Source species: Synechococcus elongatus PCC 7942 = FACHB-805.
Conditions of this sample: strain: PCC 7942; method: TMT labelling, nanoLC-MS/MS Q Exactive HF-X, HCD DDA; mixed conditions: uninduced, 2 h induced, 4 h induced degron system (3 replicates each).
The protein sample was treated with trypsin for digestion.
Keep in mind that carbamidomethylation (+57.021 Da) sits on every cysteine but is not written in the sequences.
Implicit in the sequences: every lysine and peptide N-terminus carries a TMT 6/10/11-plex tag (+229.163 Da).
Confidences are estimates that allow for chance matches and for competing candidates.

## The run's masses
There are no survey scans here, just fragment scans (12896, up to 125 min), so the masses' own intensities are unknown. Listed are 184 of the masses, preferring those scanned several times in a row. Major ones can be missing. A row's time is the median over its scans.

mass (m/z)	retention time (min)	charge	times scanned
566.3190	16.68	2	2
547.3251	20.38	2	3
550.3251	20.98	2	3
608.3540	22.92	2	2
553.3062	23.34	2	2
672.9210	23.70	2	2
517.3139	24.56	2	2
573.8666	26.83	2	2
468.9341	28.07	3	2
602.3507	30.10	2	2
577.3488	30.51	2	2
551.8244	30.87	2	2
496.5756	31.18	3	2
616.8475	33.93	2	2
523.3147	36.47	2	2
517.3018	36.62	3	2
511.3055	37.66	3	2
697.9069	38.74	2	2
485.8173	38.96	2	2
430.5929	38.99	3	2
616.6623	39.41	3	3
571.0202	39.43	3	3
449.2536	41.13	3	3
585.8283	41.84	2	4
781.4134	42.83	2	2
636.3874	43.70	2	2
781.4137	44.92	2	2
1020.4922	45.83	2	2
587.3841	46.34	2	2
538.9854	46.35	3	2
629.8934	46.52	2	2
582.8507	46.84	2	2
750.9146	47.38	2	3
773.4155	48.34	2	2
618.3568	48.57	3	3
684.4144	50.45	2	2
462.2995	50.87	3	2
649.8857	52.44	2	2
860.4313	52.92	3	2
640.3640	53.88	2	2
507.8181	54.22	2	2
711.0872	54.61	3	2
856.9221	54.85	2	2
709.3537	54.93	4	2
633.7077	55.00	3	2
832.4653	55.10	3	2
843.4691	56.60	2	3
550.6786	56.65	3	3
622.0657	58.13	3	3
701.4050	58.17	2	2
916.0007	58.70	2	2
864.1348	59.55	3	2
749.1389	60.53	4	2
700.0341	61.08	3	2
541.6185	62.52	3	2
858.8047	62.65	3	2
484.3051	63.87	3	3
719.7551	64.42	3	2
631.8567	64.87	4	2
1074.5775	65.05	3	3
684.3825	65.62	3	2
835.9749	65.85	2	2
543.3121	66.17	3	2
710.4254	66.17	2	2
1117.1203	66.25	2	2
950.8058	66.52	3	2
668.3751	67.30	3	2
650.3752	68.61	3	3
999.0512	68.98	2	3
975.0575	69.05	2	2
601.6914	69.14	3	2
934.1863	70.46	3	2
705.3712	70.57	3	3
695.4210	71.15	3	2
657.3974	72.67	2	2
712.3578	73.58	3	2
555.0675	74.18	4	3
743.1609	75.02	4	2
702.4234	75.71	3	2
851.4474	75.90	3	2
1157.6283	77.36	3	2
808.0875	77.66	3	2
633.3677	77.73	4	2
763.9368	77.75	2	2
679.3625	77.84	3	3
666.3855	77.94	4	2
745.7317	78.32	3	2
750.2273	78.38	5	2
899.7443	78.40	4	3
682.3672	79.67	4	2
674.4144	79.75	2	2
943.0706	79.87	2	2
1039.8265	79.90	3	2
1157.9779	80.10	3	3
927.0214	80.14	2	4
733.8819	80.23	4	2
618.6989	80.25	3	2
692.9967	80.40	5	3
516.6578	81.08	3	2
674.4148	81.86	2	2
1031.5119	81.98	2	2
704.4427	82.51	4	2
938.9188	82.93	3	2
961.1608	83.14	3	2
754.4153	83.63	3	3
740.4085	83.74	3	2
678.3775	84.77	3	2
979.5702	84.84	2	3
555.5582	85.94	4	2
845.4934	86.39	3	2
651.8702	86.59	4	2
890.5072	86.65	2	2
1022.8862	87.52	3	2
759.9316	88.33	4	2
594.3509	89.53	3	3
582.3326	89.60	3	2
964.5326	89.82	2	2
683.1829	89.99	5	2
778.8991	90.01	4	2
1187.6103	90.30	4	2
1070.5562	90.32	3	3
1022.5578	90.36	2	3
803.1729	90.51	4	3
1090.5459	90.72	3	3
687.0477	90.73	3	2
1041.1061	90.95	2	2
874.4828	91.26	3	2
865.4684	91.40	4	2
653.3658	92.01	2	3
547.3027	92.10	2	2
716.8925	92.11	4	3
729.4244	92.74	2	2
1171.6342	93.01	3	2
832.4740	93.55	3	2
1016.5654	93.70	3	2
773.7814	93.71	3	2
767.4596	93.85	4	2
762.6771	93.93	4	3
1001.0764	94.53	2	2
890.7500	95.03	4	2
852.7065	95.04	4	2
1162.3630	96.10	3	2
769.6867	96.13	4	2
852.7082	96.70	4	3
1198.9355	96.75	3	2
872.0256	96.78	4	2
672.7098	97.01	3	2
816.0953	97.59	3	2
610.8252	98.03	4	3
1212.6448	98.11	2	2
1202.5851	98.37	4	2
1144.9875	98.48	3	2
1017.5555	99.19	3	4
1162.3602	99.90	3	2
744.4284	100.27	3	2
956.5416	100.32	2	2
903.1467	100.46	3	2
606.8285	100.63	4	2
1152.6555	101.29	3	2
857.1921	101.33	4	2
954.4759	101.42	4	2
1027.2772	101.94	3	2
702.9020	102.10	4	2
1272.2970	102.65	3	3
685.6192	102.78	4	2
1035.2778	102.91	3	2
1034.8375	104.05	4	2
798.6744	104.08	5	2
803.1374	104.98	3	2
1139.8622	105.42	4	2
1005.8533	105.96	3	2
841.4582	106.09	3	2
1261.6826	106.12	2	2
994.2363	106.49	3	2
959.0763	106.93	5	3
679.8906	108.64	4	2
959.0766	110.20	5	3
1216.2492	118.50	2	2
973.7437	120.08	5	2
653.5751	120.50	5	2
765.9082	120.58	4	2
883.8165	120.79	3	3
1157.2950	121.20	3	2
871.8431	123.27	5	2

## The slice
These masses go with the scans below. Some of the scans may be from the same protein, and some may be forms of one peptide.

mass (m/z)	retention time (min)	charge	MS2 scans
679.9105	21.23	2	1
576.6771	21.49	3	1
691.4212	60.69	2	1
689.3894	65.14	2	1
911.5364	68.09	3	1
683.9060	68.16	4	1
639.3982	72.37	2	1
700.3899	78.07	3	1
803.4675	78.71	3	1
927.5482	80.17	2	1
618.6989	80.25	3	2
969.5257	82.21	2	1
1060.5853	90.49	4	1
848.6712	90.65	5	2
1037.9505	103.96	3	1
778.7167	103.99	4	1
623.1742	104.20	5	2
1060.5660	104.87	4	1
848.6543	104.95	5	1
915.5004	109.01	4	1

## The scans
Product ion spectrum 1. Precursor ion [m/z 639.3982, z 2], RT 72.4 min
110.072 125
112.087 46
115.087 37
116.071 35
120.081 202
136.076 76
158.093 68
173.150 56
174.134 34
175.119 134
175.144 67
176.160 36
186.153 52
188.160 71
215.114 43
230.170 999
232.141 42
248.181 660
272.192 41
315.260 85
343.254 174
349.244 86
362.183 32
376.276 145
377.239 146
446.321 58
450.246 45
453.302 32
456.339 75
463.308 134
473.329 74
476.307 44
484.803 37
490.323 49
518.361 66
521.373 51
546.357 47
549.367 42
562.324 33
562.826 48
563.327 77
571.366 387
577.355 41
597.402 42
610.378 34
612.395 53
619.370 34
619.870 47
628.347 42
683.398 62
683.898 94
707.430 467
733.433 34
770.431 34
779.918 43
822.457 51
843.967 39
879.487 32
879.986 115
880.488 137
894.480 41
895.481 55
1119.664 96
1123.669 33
Fragment ions: 120.081 -> imm(F), 230.170 -> tag ion, 315.260 -> a1, 343.254 -> b1, 376.276 -> y1, 456.339 -> b2, 463.308 -> y2, 571.366 -> b3, 610.378 -> y3, 707.430 -> y4, 822.457 -> y5
Sequence: LLDPFSK, confident, 99%

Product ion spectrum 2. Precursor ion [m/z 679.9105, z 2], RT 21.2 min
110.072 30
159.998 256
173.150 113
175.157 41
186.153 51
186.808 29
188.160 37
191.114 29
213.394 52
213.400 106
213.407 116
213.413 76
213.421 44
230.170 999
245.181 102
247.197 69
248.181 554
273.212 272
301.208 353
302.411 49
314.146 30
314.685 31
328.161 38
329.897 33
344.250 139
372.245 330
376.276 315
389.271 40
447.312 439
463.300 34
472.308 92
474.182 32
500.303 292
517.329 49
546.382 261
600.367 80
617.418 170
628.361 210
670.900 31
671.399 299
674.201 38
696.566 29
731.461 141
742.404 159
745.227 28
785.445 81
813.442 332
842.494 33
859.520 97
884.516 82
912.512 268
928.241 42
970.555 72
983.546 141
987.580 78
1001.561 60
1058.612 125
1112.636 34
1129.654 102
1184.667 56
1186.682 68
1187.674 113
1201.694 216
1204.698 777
Fragment ions: 230.170 -> tag ion, 273.212 -> a1, 301.208 -> b1, 314.146 -> internal-QNA, 328.161 -> internal-AQQ, 344.250 -> a2, 372.245 -> b2, 376.276 -> y1, 447.312 -> y2, 472.308 -> a3, 500.303 -> b3, 546.382 -> y3, 600.367 -> a4, 617.418 -> y4, 628.361 -> b4, 670.900 -> parent-H2O²⁺, 671.399 -> parent-NH3²⁺, 731.461 -> y5, 742.404 -> b5, 785.445 -> a6, 813.442 -> b6, 842.494 -> y6-NH3, 859.520 -> y6, 884.516 -> a7, 912.512 -> b7, 970.555 -> y7-NH3, 983.546 -> b8, 987.580 -> y7, 1058.612 -> y8
Sequence: AAQQNAVAK, confident, 99%

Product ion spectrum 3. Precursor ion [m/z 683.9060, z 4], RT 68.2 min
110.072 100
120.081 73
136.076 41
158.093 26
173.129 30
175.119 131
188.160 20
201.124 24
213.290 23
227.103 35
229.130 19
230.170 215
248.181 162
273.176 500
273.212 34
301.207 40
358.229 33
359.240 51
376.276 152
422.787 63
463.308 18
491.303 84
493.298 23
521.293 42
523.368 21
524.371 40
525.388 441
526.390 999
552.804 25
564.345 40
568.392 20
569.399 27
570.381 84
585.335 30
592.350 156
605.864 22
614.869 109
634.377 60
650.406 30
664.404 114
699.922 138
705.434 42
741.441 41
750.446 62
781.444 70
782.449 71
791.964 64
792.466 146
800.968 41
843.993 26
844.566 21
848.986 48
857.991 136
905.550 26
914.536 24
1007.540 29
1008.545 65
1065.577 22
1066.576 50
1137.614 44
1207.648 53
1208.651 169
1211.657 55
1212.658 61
Fragment ions: 230.170 -> tag ion, 376.276 -> y1, 422.787 -> b4²⁺, 491.303 -> y2, 564.345 -> b7²⁺, 592.350 -> y3, 605.864 -> b8-H2O²⁺, 614.869 -> b8²⁺, 664.404 -> b9²⁺, 699.922 -> b10²⁺, 705.434 -> y4, 741.441 -> b11-H2O²⁺, 750.446 -> b11²⁺, 791.964 -> b12-H2O²⁺, 792.466 -> y5, 800.968 -> b12²⁺, 844.566 -> b4, 848.986 -> b13-H2O²⁺, 857.991 -> b13²⁺, 905.550 -> y6, 914.536 -> b14²⁺
Sequence: SGLKPGETVATTNLLSLTDK, confident, 99%
Probably co-isolated: AGYLFPEIAR/2 at m/z 683.39, with 175.119 -> y1, 358.229 -> b2, 359.240 -> y3, 521.293 -> b3, 585.335 -> y5, 634.377 -> b4, 781.444 -> b5, 1007.540 -> b7, 1008.545 -> y8, 1065.577 -> y9

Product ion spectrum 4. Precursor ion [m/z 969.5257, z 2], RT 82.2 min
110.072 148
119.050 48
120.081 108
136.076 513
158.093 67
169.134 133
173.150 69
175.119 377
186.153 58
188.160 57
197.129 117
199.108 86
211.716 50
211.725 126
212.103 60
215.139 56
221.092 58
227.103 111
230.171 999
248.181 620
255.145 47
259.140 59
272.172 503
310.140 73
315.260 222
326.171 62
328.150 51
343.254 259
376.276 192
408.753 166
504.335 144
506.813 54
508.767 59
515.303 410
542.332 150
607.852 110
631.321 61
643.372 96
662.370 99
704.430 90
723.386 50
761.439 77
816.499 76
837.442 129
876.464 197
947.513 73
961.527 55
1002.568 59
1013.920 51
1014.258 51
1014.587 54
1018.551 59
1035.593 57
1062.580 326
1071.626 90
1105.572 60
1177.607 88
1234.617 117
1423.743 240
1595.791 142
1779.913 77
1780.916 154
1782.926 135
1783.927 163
Fragment ions: 120.081 -> imm(F), 158.093 -> y1-NH3, 175.119 -> y1, 230.171 -> tag ion, 259.140 -> y2-NH3, 315.260 -> a1, 343.254 -> b1, 515.303 -> b3, 662.370 -> b4, 704.430 -> y6, 761.439 -> b5, 876.464 -> b6, 961.527 -> y9, 1062.580 -> y10, 1105.572 -> b9, 1177.607 -> y11, 1234.617 -> b10, 1423.743 -> y13, 1595.791 -> y15
Sequence: IGDFVDTGAELTTITR, confident, 99%

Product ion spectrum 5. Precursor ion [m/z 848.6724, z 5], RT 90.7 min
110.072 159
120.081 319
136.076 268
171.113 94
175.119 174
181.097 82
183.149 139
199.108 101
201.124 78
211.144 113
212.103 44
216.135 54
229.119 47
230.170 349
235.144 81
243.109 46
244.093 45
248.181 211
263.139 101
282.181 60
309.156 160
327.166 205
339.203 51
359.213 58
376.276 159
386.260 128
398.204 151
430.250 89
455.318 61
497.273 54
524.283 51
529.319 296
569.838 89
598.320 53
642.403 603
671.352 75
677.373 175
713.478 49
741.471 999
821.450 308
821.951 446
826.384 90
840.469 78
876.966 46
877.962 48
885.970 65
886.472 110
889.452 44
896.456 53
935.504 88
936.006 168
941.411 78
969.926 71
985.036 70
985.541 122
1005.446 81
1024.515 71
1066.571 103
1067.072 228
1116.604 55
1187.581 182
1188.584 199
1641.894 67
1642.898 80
Fragment ions: 120.081 -> imm(F), 136.076 -> imm(Y), 171.113 -> internal-AV, 175.119 -> y1, 181.097 -> internal-PT-H2O, 183.149 -> internal-PL-CO, 199.108 -> internal-PT, 201.124 -> internal-VT, 211.144 -> internal-PL, 212.103 -> internal-PN, 229.119 -> internal-VE, 230.170 -> tag ion, 235.144 -> internal-VY-CO, 243.109 -> internal-GAN, 244.093 -> internal-DQ, 263.139 -> internal-VY, 282.181 -> internal-PLA, 309.156 -> internal-PTQ-H2O, 327.166 -> internal-PTQ, 339.203 -> internal-PLAG, 359.213 -> b1, 398.204 -> internal-PTQA, 430.250 -> b2, 455.318 -> internal-PK, 497.273 -> internal-PTQAV, 524.283 -> internal-PLAGAN, 529.319 -> b3, 598.320 -> internal-PTQAVT, 642.403 -> b4, 677.373 -> y5, 713.478 -> a5, 741.471 -> b5, 821.450 -> y12²⁺, 821.951 -> y12²⁺ 13C, 876.966 -> y13-H2O²⁺, 885.970 -> y13²⁺, 886.472 -> y13²⁺ 13C, 889.452 -> y7, 935.504 -> y14²⁺, 936.006 -> y14²⁺ 13C, 985.036 -> y15²⁺, 985.541 -> y15²⁺ 13C, 1066.571 -> y16²⁺, 1067.072 -> y16²⁺ 13C, 1187.581 -> y10, 1188.584 -> y10 13C, 1641.894 -> y12, 1642.898 -> y12 13C
Sequence: EAVLVPTQAVTPLAGANFVYVVEPKPNSPDQFQVR, probable, 90%

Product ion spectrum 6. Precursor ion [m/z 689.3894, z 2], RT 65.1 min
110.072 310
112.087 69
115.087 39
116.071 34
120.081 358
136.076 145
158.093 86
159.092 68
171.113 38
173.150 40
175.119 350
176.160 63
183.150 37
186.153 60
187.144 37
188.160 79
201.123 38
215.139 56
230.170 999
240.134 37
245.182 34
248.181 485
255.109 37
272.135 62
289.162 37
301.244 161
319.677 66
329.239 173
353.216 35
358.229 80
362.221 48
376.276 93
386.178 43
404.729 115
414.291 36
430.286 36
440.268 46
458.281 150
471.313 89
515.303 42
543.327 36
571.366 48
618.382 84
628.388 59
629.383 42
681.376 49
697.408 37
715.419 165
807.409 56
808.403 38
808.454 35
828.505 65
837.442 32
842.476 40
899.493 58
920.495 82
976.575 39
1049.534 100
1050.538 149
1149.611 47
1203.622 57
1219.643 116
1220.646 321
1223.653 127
Fragment ions: 112.087 -> imm(R-NH3), 120.081 -> imm(F), 158.093 -> y1-NH3, 175.119 -> y1, 230.170 -> tag ion, 272.135 -> y2-NH3, 289.162 -> y2, 301.244 -> a1, 329.239 -> b1, 386.178 -> y3-NH3, 430.286 -> a2, 440.268 -> b2-H2O, 458.281 -> b2, 571.366 -> b3, 628.388 -> b4, 697.408 -> b5-H2O, 715.419 -> b5, 807.409 -> y7, 828.505 -> b6, 920.495 -> y8, 1049.534 -> y9
Sequence: VELGSIFNNR, confident, 99%

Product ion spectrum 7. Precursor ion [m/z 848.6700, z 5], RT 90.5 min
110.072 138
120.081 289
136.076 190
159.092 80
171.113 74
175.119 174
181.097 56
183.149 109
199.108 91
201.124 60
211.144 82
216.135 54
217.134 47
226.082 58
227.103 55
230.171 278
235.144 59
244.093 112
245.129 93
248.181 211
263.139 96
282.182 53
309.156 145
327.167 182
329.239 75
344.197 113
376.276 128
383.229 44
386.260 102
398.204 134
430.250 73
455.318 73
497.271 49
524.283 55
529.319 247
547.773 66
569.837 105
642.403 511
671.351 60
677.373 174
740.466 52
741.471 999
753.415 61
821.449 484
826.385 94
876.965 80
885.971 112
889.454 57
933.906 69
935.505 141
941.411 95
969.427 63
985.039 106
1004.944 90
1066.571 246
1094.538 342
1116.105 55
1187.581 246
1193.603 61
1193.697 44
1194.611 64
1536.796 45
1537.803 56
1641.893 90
Same precursor as scan 5 and at about the same time. Shared peaks include scan 5's y7, y10, y12, y12²⁺, y13²⁺, y14²⁺, y15²⁺ and y16²⁺.
Fragment ions: 120.081 -> imm(F), 136.076 -> imm(Y), 171.113 -> internal-AV, 175.119 -> y1, 181.097 -> internal-PT-H2O, 183.149 -> internal-PL-CO, 199.108 -> internal-PT, 201.124 -> internal-VT, 211.144 -> internal-PL, 227.103 -> internal-EP, 230.171 -> tag ion, 235.144 -> internal-VY-CO, 244.093 -> internal-DQ, 263.139 -> internal-VY, 282.182 -> internal-PLA, 309.156 -> internal-PTQ-H2O, 327.167 -> internal-PTQ, 383.229 -> internal-TPLA, 398.204 -> internal-PTQA, 430.250 -> b2, 455.318 -> internal-PK, 497.271 -> internal-PTQAV, 524.283 -> internal-PLAGAN, 529.319 -> b3, 642.403 -> b4, 677.373 -> y5, 741.471 -> b5, 821.449 -> y12²⁺, 876.965 -> y13-H2O²⁺, 885.971 -> y13²⁺, 889.454 -> y7, 935.505 -> y14²⁺, 985.039 -> y15²⁺, 1066.571 -> y16²⁺, 1116.105 -> y17²⁺, 1187.581 -> y10, 1641.893 -> y12
Sequence: EAVLVPTQAVTPLAGANFVYVVEPKPNSPDQFQVR, probable, 90%

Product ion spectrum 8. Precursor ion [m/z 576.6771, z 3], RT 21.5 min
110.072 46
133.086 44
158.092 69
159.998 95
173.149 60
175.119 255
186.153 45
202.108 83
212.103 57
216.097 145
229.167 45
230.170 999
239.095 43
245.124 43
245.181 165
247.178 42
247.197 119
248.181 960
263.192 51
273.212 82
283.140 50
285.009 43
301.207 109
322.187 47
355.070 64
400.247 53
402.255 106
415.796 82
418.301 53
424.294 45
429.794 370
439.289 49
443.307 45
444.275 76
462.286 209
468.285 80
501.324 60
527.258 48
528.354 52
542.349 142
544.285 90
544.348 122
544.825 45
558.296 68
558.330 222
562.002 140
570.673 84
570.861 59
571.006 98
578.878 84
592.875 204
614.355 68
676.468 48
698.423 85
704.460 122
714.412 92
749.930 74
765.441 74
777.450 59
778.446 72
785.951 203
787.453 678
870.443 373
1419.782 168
Fragment ions: 158.092 -> y1-NH3, 175.119 -> y1, 230.170 -> tag ion, 245.124 -> y2-NH3, 273.212 -> a1, 283.140 -> internal-PNA, 301.207 -> b1, 402.255 -> b2, 429.794 -> b4²⁺, 501.324 -> b3, 527.258 -> y5-NH3, 542.349 -> b6²⁺, 544.285 -> y5, 570.673 -> parent-H2O³⁺, 571.006 -> parent-NH3³⁺, 592.875 -> b7²⁺, 614.355 -> y9²⁺, 698.423 -> b9²⁺, 714.412 -> y11²⁺, 777.450 -> b11²⁺, 870.443 -> y8
Sequence: ATVKPQTPNASR, confident, 99%

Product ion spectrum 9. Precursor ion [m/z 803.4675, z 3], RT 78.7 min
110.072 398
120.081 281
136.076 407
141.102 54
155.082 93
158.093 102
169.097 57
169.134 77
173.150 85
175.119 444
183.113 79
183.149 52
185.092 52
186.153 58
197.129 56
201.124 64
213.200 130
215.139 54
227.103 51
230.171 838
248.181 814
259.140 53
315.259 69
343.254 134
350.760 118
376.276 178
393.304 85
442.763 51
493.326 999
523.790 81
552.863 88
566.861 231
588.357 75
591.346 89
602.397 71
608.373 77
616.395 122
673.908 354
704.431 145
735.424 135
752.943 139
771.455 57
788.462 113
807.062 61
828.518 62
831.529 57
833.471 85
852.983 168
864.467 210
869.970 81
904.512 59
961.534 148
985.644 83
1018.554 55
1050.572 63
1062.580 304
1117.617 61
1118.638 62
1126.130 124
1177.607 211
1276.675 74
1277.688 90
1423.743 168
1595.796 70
Relative to scan 4, the neutral mass is about 470.34 Da heavier. The peaks in common include scan 4's b1, y1, y6, y9, y10, y11, y13 and y15. Shifted by that mass: that scan's b3 to 985.644 (b5 here).
Fragment ions: 120.081 -> imm(F), 158.093 -> y1-NH3, 175.119 -> y1, 197.129 -> internal-LT-H2O, 215.139 -> internal-LT, 230.171 -> tag ion, 259.140 -> y2-NH3, 315.259 -> a1, 343.254 -> b1, 350.760 -> b2²⁺, 493.326 -> b5²⁺, 566.861 -> b6²⁺, 591.346 -> y5, 616.395 -> b7²⁺, 673.908 -> b8²⁺, 704.431 -> y6, 752.943 -> b10²⁺, 788.462 -> b11²⁺, 833.471 -> y7, 852.983 -> b12²⁺, 904.512 -> y8, 961.534 -> y9, 985.644 -> b5, 1062.580 -> y10, 1177.607 -> y11, 1276.675 -> y12, 1277.688 -> y12 13C, 1423.743 -> y13, 1595.796 -> y15
Sequence: LKIGDFVDTGAELTTITR, confident, 99%

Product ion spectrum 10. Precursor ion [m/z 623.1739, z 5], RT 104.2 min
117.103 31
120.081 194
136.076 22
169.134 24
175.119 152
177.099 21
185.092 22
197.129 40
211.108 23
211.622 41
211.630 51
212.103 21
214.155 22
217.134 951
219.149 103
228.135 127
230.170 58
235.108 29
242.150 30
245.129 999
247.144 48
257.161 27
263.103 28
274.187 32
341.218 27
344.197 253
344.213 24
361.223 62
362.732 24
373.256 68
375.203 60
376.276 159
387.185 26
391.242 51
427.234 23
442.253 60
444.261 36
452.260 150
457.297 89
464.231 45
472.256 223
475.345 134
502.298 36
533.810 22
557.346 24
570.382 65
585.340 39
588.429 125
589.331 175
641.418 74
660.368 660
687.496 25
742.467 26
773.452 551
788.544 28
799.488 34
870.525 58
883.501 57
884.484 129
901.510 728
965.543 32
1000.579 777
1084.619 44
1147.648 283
Fragment ions: 120.081 -> imm(F), 230.170 -> tag ion, 344.213 -> b1, 376.276 -> y1, 457.297 -> b2, 475.345 -> y2, 570.382 -> b3, 588.429 -> y3, 641.418 -> b4, 687.496 -> y4, 742.467 -> b5, 788.544 -> y5, 799.488 -> b6, 870.525 -> b7, 1084.619 -> b9
Sequence: NILATGAVDFVSPVVQQNLQTVLVK, probable, 90%

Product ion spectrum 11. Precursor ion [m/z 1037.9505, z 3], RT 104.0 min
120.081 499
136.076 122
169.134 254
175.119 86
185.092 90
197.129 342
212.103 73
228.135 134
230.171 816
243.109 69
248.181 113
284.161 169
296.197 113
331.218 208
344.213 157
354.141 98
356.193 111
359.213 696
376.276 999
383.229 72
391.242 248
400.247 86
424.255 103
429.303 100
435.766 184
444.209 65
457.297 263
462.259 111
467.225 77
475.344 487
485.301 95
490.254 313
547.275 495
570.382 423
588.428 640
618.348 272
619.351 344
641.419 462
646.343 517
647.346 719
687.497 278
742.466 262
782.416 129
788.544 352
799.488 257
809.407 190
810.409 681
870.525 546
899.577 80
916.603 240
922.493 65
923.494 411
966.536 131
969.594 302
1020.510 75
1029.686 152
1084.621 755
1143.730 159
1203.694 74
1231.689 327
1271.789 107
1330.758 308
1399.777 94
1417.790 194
Same neutral mass as scan 10, in a different charge state and at about the same time. The peaks in common include that scan's b6, b7, b9, y1, y2, y3, y4 and y5.
Fragment ions: 120.081 -> imm(F), 169.134 -> internal-PV-CO, 185.092 -> internal-SP, 197.129 -> internal-PV, 228.135 -> internal-VQ, 230.171 -> tag ion, 243.109 -> internal-QN, 284.161 -> internal-VSP, 296.197 -> internal-PVV, 344.213 -> b1, 356.193 -> internal-VQQ, 376.276 -> y1, 383.229 -> internal-VSPV, 424.255 -> internal-PVVQ, 429.303 -> a2, 457.297 -> b2, 475.344 -> y2, 570.382 -> b3, 588.428 -> y3, 641.419 -> b4, 687.497 -> y4, 742.466 -> b5, 788.544 -> y5, 799.488 -> b6, 870.525 -> b7, 899.577 -> y6-NH3, 916.603 -> y6, 969.594 -> b8, 1029.686 -> y7, 1084.621 -> b9, 1143.730 -> y8, 1203.694 -> a10, 1231.689 -> b10, 1271.789 -> y9, 1330.758 -> b11, 1399.777 -> b12-H2O, 1417.790 -> b12
Sequence: NILATGAVDFVSPVVQQNLQTVLVK, confident, 99%

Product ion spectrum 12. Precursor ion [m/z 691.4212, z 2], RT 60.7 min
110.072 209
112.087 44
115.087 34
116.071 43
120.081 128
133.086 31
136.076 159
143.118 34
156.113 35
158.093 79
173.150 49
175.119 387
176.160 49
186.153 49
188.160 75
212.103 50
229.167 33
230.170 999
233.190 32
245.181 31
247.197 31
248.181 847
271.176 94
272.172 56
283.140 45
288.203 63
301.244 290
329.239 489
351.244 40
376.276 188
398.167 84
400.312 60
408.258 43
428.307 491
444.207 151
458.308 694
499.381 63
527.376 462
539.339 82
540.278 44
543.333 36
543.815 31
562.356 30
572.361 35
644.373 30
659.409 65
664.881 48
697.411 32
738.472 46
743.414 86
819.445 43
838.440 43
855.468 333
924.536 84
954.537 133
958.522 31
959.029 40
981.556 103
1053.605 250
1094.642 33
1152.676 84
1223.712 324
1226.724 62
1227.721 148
Fragment ions: 112.087 -> imm(R-NH3), 158.093 -> y1-NH3, 175.119 -> y1, 212.103 -> internal-PN, 230.170 -> tag ion, 271.176 -> y2-NH3, 283.140 -> internal-PNA, 288.203 -> y2, 301.244 -> a1, 329.239 -> b1, 398.167 -> internal-PNAD, 400.312 -> a2, 428.307 -> b2, 458.308 -> y4, 499.381 -> a3, 527.376 -> b3, 644.373 -> y6, 738.472 -> b5, 838.440 -> y8-NH3, 855.468 -> y8, 924.536 -> b7, 954.537 -> y9, 981.556 -> b8, 1053.605 -> y10, 1094.642 -> b9
Sequence: VVVPNADGLIR, confident, 99%

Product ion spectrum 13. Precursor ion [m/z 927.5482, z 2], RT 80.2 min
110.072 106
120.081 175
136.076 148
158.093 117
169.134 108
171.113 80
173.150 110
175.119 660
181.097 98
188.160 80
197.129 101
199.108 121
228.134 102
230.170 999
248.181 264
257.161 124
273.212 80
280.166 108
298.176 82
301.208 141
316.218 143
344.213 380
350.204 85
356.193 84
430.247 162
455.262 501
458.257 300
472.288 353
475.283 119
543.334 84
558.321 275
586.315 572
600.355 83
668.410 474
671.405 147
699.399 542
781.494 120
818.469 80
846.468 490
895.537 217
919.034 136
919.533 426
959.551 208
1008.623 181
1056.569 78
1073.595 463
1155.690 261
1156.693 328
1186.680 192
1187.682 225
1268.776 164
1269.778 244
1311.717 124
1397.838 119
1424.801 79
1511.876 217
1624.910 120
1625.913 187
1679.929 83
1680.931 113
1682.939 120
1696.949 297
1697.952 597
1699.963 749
Fragment ions: 120.081 -> imm(F), 158.093 -> y1-NH3, 169.134 -> internal-PV-CO, 171.113 -> internal-PT-CO, 175.119 -> y1, 181.097 -> internal-PT-H2O, 197.129 -> internal-PV, 199.108 -> internal-PT, 228.134 -> internal-IN, 230.170 -> tag ion, 257.161 -> y2-NH3, 280.166 -> internal-VPT-H2O, 298.176 -> internal-VPT, 316.218 -> a1, 344.213 -> b1, 356.193 -> internal-NQL, 455.262 -> y4-NH3, 458.257 -> b2, 472.288 -> y4, 558.321 -> a3, 586.315 -> b3, 668.410 -> y6, 671.405 -> a4, 699.399 -> b4, 781.494 -> y7, 818.469 -> a5, 846.468 -> b5, 895.537 -> y8, 919.034 -> parent-NH3²⁺, 959.551 -> b6, 1008.623 -> y9, 1056.569 -> b7-NH3, 1073.595 -> b7, 1155.690 -> y10, 1156.693 -> y10 13C, 1186.680 -> b8, 1187.682 -> b8 13C, 1268.776 -> y11, 1269.778 -> y11 13C
Sequence: NNQLFINIPVPTVR, confident, 99%

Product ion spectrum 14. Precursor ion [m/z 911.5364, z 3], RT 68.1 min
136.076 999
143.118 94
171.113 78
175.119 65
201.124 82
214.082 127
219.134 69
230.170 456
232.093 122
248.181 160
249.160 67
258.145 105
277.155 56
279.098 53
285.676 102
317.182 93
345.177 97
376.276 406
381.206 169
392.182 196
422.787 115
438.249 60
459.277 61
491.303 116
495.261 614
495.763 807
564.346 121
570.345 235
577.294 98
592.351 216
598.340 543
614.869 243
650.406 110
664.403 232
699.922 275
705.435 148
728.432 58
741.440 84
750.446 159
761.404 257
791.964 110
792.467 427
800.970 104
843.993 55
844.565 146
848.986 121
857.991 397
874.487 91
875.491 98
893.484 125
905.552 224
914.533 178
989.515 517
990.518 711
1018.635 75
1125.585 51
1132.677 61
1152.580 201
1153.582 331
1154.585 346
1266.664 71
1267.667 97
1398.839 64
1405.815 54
The same neutral mass as scan 3, at another charge and at about the same time. The peaks in common include that scan's b13²⁺, b14²⁺, y1, y2, y3, y4, y5 and y6.
Fragment ions: 230.170 -> tag ion, 376.276 -> y1, 422.787 -> b4²⁺, 491.303 -> y2, 564.346 -> b7²⁺, 592.351 -> y3, 614.869 -> b8²⁺, 664.403 -> b9²⁺, 699.922 -> b10²⁺, 705.435 -> y4, 741.440 -> b11-H2O²⁺, 750.446 -> b11²⁺, 791.964 -> b12-H2O²⁺, 792.467 -> y5, 800.970 -> b12²⁺, 844.565 -> b4, 848.986 -> b13-H2O²⁺, 857.991 -> b13²⁺, 905.552 -> y6, 914.533 -> b14²⁺, 1018.635 -> y7, 1132.677 -> y8, 1398.839 -> b10, 1405.815 -> y11
Sequence: SGLKPGETVATTNLLSLTDK, confident, 99%

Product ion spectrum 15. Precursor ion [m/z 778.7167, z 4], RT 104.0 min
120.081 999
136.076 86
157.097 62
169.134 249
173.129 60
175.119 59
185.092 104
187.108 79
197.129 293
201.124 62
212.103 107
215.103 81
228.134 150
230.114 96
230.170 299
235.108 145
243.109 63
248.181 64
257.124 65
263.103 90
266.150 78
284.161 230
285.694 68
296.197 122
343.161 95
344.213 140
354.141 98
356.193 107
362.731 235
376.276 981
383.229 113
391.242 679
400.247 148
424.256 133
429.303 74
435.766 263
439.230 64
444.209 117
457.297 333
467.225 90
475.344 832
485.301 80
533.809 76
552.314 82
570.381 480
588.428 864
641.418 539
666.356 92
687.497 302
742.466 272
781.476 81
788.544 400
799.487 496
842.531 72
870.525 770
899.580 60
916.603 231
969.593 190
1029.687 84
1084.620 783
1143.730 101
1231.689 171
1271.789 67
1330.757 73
Same neutral mass as scan 10, at another charge and at about the same time. The peaks in common include that scan's b6, b7, b9, y1, y2, y3, y4 and y5.
Fragment ions: 120.081 -> imm(F), 157.097 -> internal-SP-CO, 169.134 -> internal-PV-CO, 173.129 -> internal-TV-CO, 185.092 -> internal-SP, 187.108 -> internal-VS, 197.129 -> internal-PV, 201.124 -> internal-TV, 212.103 -> internal-QT-H2O, 215.103 -> internal-VD, 228.134 -> internal-VQ, 230.114 -> internal-QT, 230.170 -> tag ion, 235.108 -> internal-DF-CO, 243.109 -> internal-QN, 257.124 -> internal-QQ, 263.103 -> internal-DF, 266.150 -> internal-VSP-H2O, 284.161 -> internal-VSP, 296.197 -> internal-PVV, 343.161 -> internal-GAVD, 344.213 -> b1, 356.193 -> internal-VQQ, 376.276 -> y1, 383.229 -> internal-VSPV, 424.256 -> internal-PVVQ, 429.303 -> a2, 457.297 -> b2, 475.344 -> y2, 552.314 -> internal-PVVQQ, 570.381 -> b3, 588.428 -> y3, 641.418 -> b4, 666.356 -> internal-PVVQQN, 687.497 -> y4, 742.466 -> b5, 781.476 -> b6-H2O, 788.544 -> y5, 799.487 -> b6, 842.531 -> a7, 870.525 -> b7, 899.580 -> y6-NH3, 916.603 -> y6, 969.593 -> b8, 1029.687 -> y7, 1084.620 -> b9, 1143.730 -> y8, 1231.689 -> b10, 1271.789 -> y9, 1330.757 -> b11
Sequence: NILATGAVDFVSPVVQQNLQTVLVK, probable, 90%

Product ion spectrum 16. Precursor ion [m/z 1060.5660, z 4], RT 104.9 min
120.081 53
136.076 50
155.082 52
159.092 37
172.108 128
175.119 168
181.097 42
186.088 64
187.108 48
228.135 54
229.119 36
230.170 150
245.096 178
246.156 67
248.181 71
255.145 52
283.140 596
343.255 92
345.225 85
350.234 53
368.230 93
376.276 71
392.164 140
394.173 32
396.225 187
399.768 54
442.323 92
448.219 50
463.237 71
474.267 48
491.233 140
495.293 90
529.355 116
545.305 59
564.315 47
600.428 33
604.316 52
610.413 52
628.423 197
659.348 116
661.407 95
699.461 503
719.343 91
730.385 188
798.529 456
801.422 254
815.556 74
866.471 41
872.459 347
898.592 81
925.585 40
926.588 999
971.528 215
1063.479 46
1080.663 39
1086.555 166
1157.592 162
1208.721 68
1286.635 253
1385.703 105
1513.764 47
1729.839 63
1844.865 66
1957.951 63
Fragment ions: 120.081 -> imm(F), 155.082 -> internal-PG, 175.119 -> y1, 186.088 -> internal-GQ, 187.108 -> internal-VS, 228.135 -> internal-VQ, 229.119 -> internal-LD, 230.170 -> tag ion, 245.096 -> internal-PM(+15.99), 246.156 -> y2, 283.140 -> internal-QPG, 343.255 -> b1, 345.225 -> y3, 392.164 -> internal-PM(+15.99)F, 396.225 -> internal-AVQP, 442.323 -> b2, 474.267 -> y4, 491.233 -> internal-PM(+15.99)FV, 495.293 -> internal-PGQIV, 529.355 -> b3, 545.305 -> y5, 600.428 -> a4, 604.316 -> internal-PM(+15.99)FVL, 610.413 -> b4-H2O, 628.423 -> b4, 659.348 -> y6, 699.461 -> b5, 719.343 -> internal-PM(+15.99)FVLD, 730.385 -> y7, 798.529 -> b6, 801.422 -> y8, 872.459 -> y9, 898.592 -> a7, 926.588 -> b7, 971.528 -> y10, 1080.663 -> b9, 1086.555 -> y11, 1157.592 -> y12, 1208.721 -> b10, 1286.635 -> y13, 1385.703 -> y14, 1513.764 -> y15, 1729.839 -> y17, 1844.865 -> y18, 1957.951 -> y19
Sequence: IVSVAVQPGQIVSVGQPM(+15.99)FVLDSEQVEADVAAANAEVAR, confident, 99%

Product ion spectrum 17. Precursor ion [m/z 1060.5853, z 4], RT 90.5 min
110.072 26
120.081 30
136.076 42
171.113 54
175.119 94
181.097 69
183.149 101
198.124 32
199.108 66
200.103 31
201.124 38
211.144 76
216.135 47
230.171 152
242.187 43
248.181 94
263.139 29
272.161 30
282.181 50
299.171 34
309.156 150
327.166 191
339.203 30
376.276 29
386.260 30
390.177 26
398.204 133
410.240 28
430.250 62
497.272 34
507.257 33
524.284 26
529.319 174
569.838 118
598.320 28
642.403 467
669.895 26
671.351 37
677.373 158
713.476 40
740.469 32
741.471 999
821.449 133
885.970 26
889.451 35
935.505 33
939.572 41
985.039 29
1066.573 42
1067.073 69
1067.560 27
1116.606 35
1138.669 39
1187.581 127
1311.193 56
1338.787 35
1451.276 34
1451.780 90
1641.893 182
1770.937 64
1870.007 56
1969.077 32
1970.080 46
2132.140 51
The same neutral mass as scan 7, at another charge and at about the same time. The peaks in common include that scan's y7, y10, y12, y12²⁺, y13²⁺, y14²⁺, y15²⁺ and y16²⁺.
Fragment ions: 120.081 -> imm(F), 136.076 -> imm(Y), 171.113 -> internal-AV, 175.119 -> y1, 181.097 -> internal-PT-H2O, 183.149 -> internal-PL-CO, 199.108 -> internal-PT, 200.103 -> internal-QA, 201.124 -> internal-VT, 211.144 -> internal-PL, 230.171 -> tag ion, 263.139 -> internal-VY, 272.161 -> internal-AVT, 282.181 -> internal-PLA, 299.171 -> internal-QAV, 309.156 -> internal-PTQ-H2O, 327.166 -> internal-PTQ, 339.203 -> internal-PLAG, 390.177 -> internal-GANF, 398.204 -> internal-PTQA, 410.240 -> internal-PLAGA, 430.250 -> b2, 497.272 -> internal-PTQAV, 524.284 -> internal-PLAGAN, 529.319 -> b3, 598.320 -> internal-PTQAVT, 642.403 -> b4, 677.373 -> y5, 713.476 -> a5, 741.471 -> b5, 821.449 -> y12²⁺, 885.970 -> y13²⁺, 889.451 -> y7, 935.505 -> y14²⁺, 939.572 -> b7, 985.039 -> y15²⁺, 1066.573 -> y16²⁺, 1067.073 -> y16²⁺ 13C, 1138.669 -> b9, 1187.581 -> y10, 1338.787 -> b11, 1451.276 -> y24²⁺, 1451.780 -> y24²⁺ 13C, 1641.893 -> y12, 1770.937 -> y13, 1870.007 -> y14, 1969.077 -> y15, 1970.080 -> y15 13C, 2132.140 -> y16
Sequence: EAVLVPTQAVTPLAGANFVYVVEPKPNSPDQFQVR, probable, 90%

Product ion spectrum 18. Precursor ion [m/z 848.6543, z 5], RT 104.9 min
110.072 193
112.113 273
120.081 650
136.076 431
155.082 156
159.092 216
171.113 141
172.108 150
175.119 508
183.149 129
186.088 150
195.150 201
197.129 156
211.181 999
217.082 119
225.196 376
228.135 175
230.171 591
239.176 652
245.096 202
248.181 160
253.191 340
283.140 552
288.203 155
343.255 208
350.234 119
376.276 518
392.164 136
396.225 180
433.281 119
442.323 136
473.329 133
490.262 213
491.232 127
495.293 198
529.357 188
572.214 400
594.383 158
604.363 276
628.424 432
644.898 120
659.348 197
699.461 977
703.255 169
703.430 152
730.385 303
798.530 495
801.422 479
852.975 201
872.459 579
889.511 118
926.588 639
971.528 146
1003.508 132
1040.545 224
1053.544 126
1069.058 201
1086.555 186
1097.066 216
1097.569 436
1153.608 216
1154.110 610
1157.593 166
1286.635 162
Same neutral mass as scan 16, in a different charge state and at about the same time. The peaks in common include scan 16's y6, y7, y8, y9, y10, y11, y12 and y13.
Fragment ions: 120.081 -> imm(F), 175.119 -> y1, 230.171 -> tag ion, 283.140 -> internal-QPG, 343.255 -> b1, 392.164 -> internal-PM(+15.99)F, 396.225 -> internal-AVQP, 442.323 -> b2, 491.232 -> internal-PM(+15.99)FV, 495.293 -> internal-PGQIV, 529.357 -> b3, 628.424 -> b4, 659.348 -> y6, 699.461 -> b5, 730.385 -> y7, 798.530 -> b6, 801.422 -> y8, 872.459 -> y9, 926.588 -> b7, 971.528 -> y10, 1086.555 -> y11, 1157.593 -> y12, 1286.635 -> y13
Sequence: IVSVAVQPGQIVSVGQPM(+15.99)FVLDSEQVEADVAAANAEVAR, probable, 90%

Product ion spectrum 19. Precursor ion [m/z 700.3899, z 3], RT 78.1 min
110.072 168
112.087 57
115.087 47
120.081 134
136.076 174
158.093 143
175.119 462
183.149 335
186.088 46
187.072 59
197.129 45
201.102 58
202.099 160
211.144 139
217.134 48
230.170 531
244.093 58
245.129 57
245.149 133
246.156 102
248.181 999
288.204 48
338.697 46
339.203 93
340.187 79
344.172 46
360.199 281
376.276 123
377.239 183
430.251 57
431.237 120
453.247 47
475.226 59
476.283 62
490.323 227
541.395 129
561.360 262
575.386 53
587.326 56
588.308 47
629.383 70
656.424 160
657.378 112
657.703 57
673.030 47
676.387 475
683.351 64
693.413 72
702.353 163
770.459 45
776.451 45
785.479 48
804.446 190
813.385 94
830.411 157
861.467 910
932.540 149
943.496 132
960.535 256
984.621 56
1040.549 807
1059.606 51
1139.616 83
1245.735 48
Fragment ions: 112.087 -> imm(R-NH3), 120.081 -> imm(F), 158.093 -> y1-NH3, 175.119 -> y1, 183.149 -> internal-PL-CO, 186.088 -> internal-QG, 187.072 -> internal-AD, 197.129 -> internal-VP, 211.144 -> internal-PL, 230.170 -> tag ion, 244.093 -> internal-DQ, 246.156 -> y2, 339.203 -> internal-PLQ, 360.199 -> y3, 377.239 -> b1, 453.247 -> internal-PLQN, 475.226 -> y4, 490.323 -> b2, 561.360 -> b3, 588.308 -> y5, 676.387 -> b4, 702.353 -> y6, 776.451 -> a5, 804.446 -> b5, 813.385 -> y7-NH3, 830.411 -> y7, 861.467 -> b6, 932.540 -> a7, 943.496 -> y8, 960.535 -> b7, 1040.549 -> y9, 1059.606 -> b8, 1139.616 -> y10
Sequence: FLADQGVVPLQNLDNAR, confident, 99%

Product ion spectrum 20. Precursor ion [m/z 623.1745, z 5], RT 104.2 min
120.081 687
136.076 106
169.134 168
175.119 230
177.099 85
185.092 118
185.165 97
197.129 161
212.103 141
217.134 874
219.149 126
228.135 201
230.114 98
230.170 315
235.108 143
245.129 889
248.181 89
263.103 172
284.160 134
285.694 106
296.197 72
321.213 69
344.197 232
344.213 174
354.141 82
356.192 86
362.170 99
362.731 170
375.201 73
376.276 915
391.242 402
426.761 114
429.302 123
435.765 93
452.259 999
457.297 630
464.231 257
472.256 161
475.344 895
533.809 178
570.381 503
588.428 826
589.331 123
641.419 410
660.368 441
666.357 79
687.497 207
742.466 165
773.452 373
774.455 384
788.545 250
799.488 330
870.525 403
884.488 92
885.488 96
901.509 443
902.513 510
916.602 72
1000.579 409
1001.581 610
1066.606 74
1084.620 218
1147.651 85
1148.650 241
Same neutral mass as scan 15, at another charge and at about the same time. The peaks in common include scan 15's b7, b9, y1, y2, y3, y4, y5 and y6.
Fragment ions: 120.081 -> imm(F), 212.103 -> internal-ATG-H2O, 228.135 -> internal-GAV, 230.114 -> internal-ATG, 230.170 -> tag ion, 284.160 -> internal-VSP, 296.197 -> internal-PVV, 344.213 -> b1, 356.192 -> internal-VQQ, 362.170 -> internal-VDF, 376.276 -> y1, 429.302 -> a2, 457.297 -> b2, 475.344 -> y2, 570.381 -> b3, 588.428 -> y3, 641.419 -> b4, 666.357 -> internal-PVVQQN, 687.497 -> y4, 742.466 -> b5, 788.545 -> y5, 799.488 -> b6, 870.525 -> b7, 916.602 -> y6, 1066.606 -> b9-H2O, 1084.620 -> b9, 1148.650 -> y19-NH3²⁺
Sequence: NILATGAVDFVSPVVQQNLQTVLVK, confident, 99%

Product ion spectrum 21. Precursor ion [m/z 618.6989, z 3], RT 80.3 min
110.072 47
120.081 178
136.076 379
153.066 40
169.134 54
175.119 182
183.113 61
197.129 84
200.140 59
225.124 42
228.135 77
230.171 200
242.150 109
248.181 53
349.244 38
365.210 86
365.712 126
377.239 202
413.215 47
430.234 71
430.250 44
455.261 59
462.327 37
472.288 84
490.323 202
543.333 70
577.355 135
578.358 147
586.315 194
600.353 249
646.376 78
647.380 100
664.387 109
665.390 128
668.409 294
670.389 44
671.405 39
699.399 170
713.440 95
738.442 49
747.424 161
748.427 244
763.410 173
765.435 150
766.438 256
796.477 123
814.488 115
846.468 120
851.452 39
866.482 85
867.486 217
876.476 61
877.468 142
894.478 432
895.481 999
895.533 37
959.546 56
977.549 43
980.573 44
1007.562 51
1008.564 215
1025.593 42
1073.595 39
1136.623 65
The same neutral mass as scan 13, at another charge and at about the same time. The peaks in common include that scan's b4, b5, b6, b7, y1, y4, y6 and y8.
Fragment ions: 120.081 -> imm(F), 175.119 -> y1, 228.135 -> y4-NH3²⁺, 230.171 -> tag ion, 455.261 -> y4-NH3, 472.288 -> y4, 586.315 -> b3, 668.409 -> y6, 671.405 -> a4, 699.399 -> b4, 747.424 -> y13-NH3²⁺, 846.468 -> b5, 895.533 -> y8, 959.546 -> b6, 1073.595 -> b7
Sequence: NNQLFINIPVPTVR, confident, 99%

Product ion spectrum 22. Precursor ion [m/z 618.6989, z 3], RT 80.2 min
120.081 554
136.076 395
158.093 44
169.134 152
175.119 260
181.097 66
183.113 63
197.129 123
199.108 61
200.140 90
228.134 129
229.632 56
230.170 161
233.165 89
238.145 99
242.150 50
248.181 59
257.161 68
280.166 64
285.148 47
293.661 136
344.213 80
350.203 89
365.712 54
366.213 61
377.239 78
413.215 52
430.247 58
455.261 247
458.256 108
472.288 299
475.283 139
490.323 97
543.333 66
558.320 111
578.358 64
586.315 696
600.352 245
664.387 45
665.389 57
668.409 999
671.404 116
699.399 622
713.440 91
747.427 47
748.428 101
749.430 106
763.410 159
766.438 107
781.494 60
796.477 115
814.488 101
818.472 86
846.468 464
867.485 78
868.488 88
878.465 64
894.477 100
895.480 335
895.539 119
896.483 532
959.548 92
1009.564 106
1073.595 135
The same precursor as scan 21 and at about the same time. Recurring here: scan 21's b4, b5, b6, b7, y1, y4, y6 and y8.
Fragment ions: 120.081 -> imm(F), 158.093 -> y1-NH3, 169.134 -> internal-PV-CO, 175.119 -> y1, 181.097 -> internal-PT-H2O, 197.129 -> internal-PV, 199.108 -> internal-PT, 228.134 -> y4-NH3²⁺, 230.170 -> tag ion, 242.150 -> internal-QL, 257.161 -> y2-NH3, 344.213 -> b1, 455.261 -> y4-NH3, 458.256 -> b2, 472.288 -> y4, 558.320 -> a3, 586.315 -> b3, 668.409 -> y6, 671.404 -> a4, 699.399 -> b4, 747.427 -> y13-NH3²⁺, 781.494 -> y7, 818.472 -> a5, 846.468 -> b5, 895.539 -> y8, 959.548 -> b6, 1073.595 -> b7
Sequence: NNQLFINIPVPTVR, confident, 99%
Probably co-isolated: AEIGLTYIYGIGPTR/3 at m/z 618.35, with 430.247 -> b2, 543.333 -> b3, 600.352 -> b4, 713.440 -> b5, 763.410 -> y7, 814.488 -> b6

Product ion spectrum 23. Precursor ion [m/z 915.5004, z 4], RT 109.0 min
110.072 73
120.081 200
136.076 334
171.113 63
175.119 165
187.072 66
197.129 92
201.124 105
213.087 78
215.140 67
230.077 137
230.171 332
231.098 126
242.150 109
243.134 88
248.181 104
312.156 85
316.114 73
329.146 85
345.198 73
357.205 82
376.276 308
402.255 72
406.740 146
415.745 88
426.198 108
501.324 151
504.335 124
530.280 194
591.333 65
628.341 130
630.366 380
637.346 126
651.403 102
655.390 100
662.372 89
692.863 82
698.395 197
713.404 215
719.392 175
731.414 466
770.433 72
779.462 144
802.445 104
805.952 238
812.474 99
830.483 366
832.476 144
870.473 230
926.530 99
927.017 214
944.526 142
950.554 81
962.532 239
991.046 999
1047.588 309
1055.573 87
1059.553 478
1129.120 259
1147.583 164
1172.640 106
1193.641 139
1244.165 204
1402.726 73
Fragment ions: 136.076 -> imm(Y), 171.113 -> internal-LG, 175.119 -> y1, 197.129 -> internal-LT-H2O, 201.124 -> internal-TV, 213.087 -> internal-ET-H2O, 215.140 -> internal-LT, 230.077 -> internal-ND, 230.171 -> tag ion, 231.098 -> internal-ET, 242.150 -> internal-QI, 243.134 -> internal-LE, 329.146 -> internal-VND, 402.255 -> b2, 501.324 -> b3, 630.366 -> b4, 655.390 -> y11²⁺, 698.395 -> y6, 713.404 -> b5-H2O, 731.414 -> b5, 770.433 -> y13²⁺, 805.952 -> y14²⁺, 812.474 -> b6-H2O, 830.483 -> b6, 870.473 -> y15²⁺, 927.017 -> y16²⁺, 944.526 -> b7, 950.554 -> y8-NH3, 962.532 -> y17²⁺, 991.046 -> y18²⁺, 1047.588 -> y19²⁺, 1059.553 -> b8, 1129.120 -> y20²⁺, 1172.640 -> b9, 1193.641 -> y21²⁺, 1244.165 -> y22²⁺, 1402.726 -> b11
Sequence: ATVETVNDLTEYLGALEATEQTILRPQIQGR, probable, 90%

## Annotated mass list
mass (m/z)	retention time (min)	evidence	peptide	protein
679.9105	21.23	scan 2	AAQQNAVAK	Secretion protein HlyD (Q31KM1)
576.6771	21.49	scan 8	ATVKPQTPNASR	Secretion protein HlyD (Q31KM1)
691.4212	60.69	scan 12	VVVPNADGLIR	Secretion protein HlyD (Q31KM1)
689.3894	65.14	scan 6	VELGSIFNNR	Secretion protein HlyD (Q31KM1)
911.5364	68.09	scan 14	SGLKPGETVATTNLLSLTDK	Secretion protein HlyD (Q31KM1)
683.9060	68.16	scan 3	SGLKPGETVATTNLLSLTDK	Secretion protein HlyD (Q31KM1)
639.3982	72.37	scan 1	LLDPFSK	Secretion protein HlyD (Q31KM1)
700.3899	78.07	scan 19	FLADQGVVPLQNLDNAR	Secretion protein HlyD (Q31KM1)
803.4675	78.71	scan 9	LKIGDFVDTGAELTTITR	Secretion protein HlyD (Q31KM1)
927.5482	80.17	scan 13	NNQLFINIPVPTVR	Secretion protein HlyD (Q31KM1)
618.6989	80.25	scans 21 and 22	NNQLFINIPVPTVR	Secretion protein HlyD (Q31KM1)
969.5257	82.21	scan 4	IGDFVDTGAELTTITR	Secretion protein HlyD (Q31KM1)
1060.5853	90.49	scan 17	EAVLVPTQAVTPLAGANFVYVVEPKPNSPDQFQVR	Secretion protein HlyD (Q31KM1)
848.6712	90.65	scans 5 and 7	EAVLVPTQAVTPLAGANFVYVVEPKPNSPDQFQVR	Secretion protein HlyD (Q31KM1)
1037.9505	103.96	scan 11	NILATGAVDFVSPVVQQNLQTVLVK	Secretion protein HlyD (Q31KM1)
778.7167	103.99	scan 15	NILATGAVDFVSPVVQQNLQTVLVK	Secretion protein HlyD (Q31KM1)
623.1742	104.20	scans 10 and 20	NILATGAVDFVSPVVQQNLQTVLVK	Secretion protein HlyD (Q31KM1)
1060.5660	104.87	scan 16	IVSVAVQPGQIVSVGQPM(+15.99)FVLDSEQVEADVAAANAEVAR	Secretion protein HlyD (Q31KM1)
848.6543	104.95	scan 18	IVSVAVQPGQIVSVGQPM(+15.99)FVLDSEQVEADVAAANAEVAR	Secretion protein HlyD (Q31KM1)
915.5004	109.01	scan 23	ATVETVNDLTEYLGALEATEQTILRPQIQGR	Secretion protein HlyD (Q31KM1)

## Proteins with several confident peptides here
- Scans 1, 2, 3, 4, 5, 6, 7, 8, 9, 10, 11, 12, 13, 14, 15, 16, 17, 18, 19, 20, 21, 22 and 23: 14 peptides of Secretion protein HlyD (Synpcc7942_2368, Q31KM1). These scans cover residues 49-118, 135-151, 163-171, 193-224, 236-278, 293-327, 331-340 and 345-376 of its 376 residues.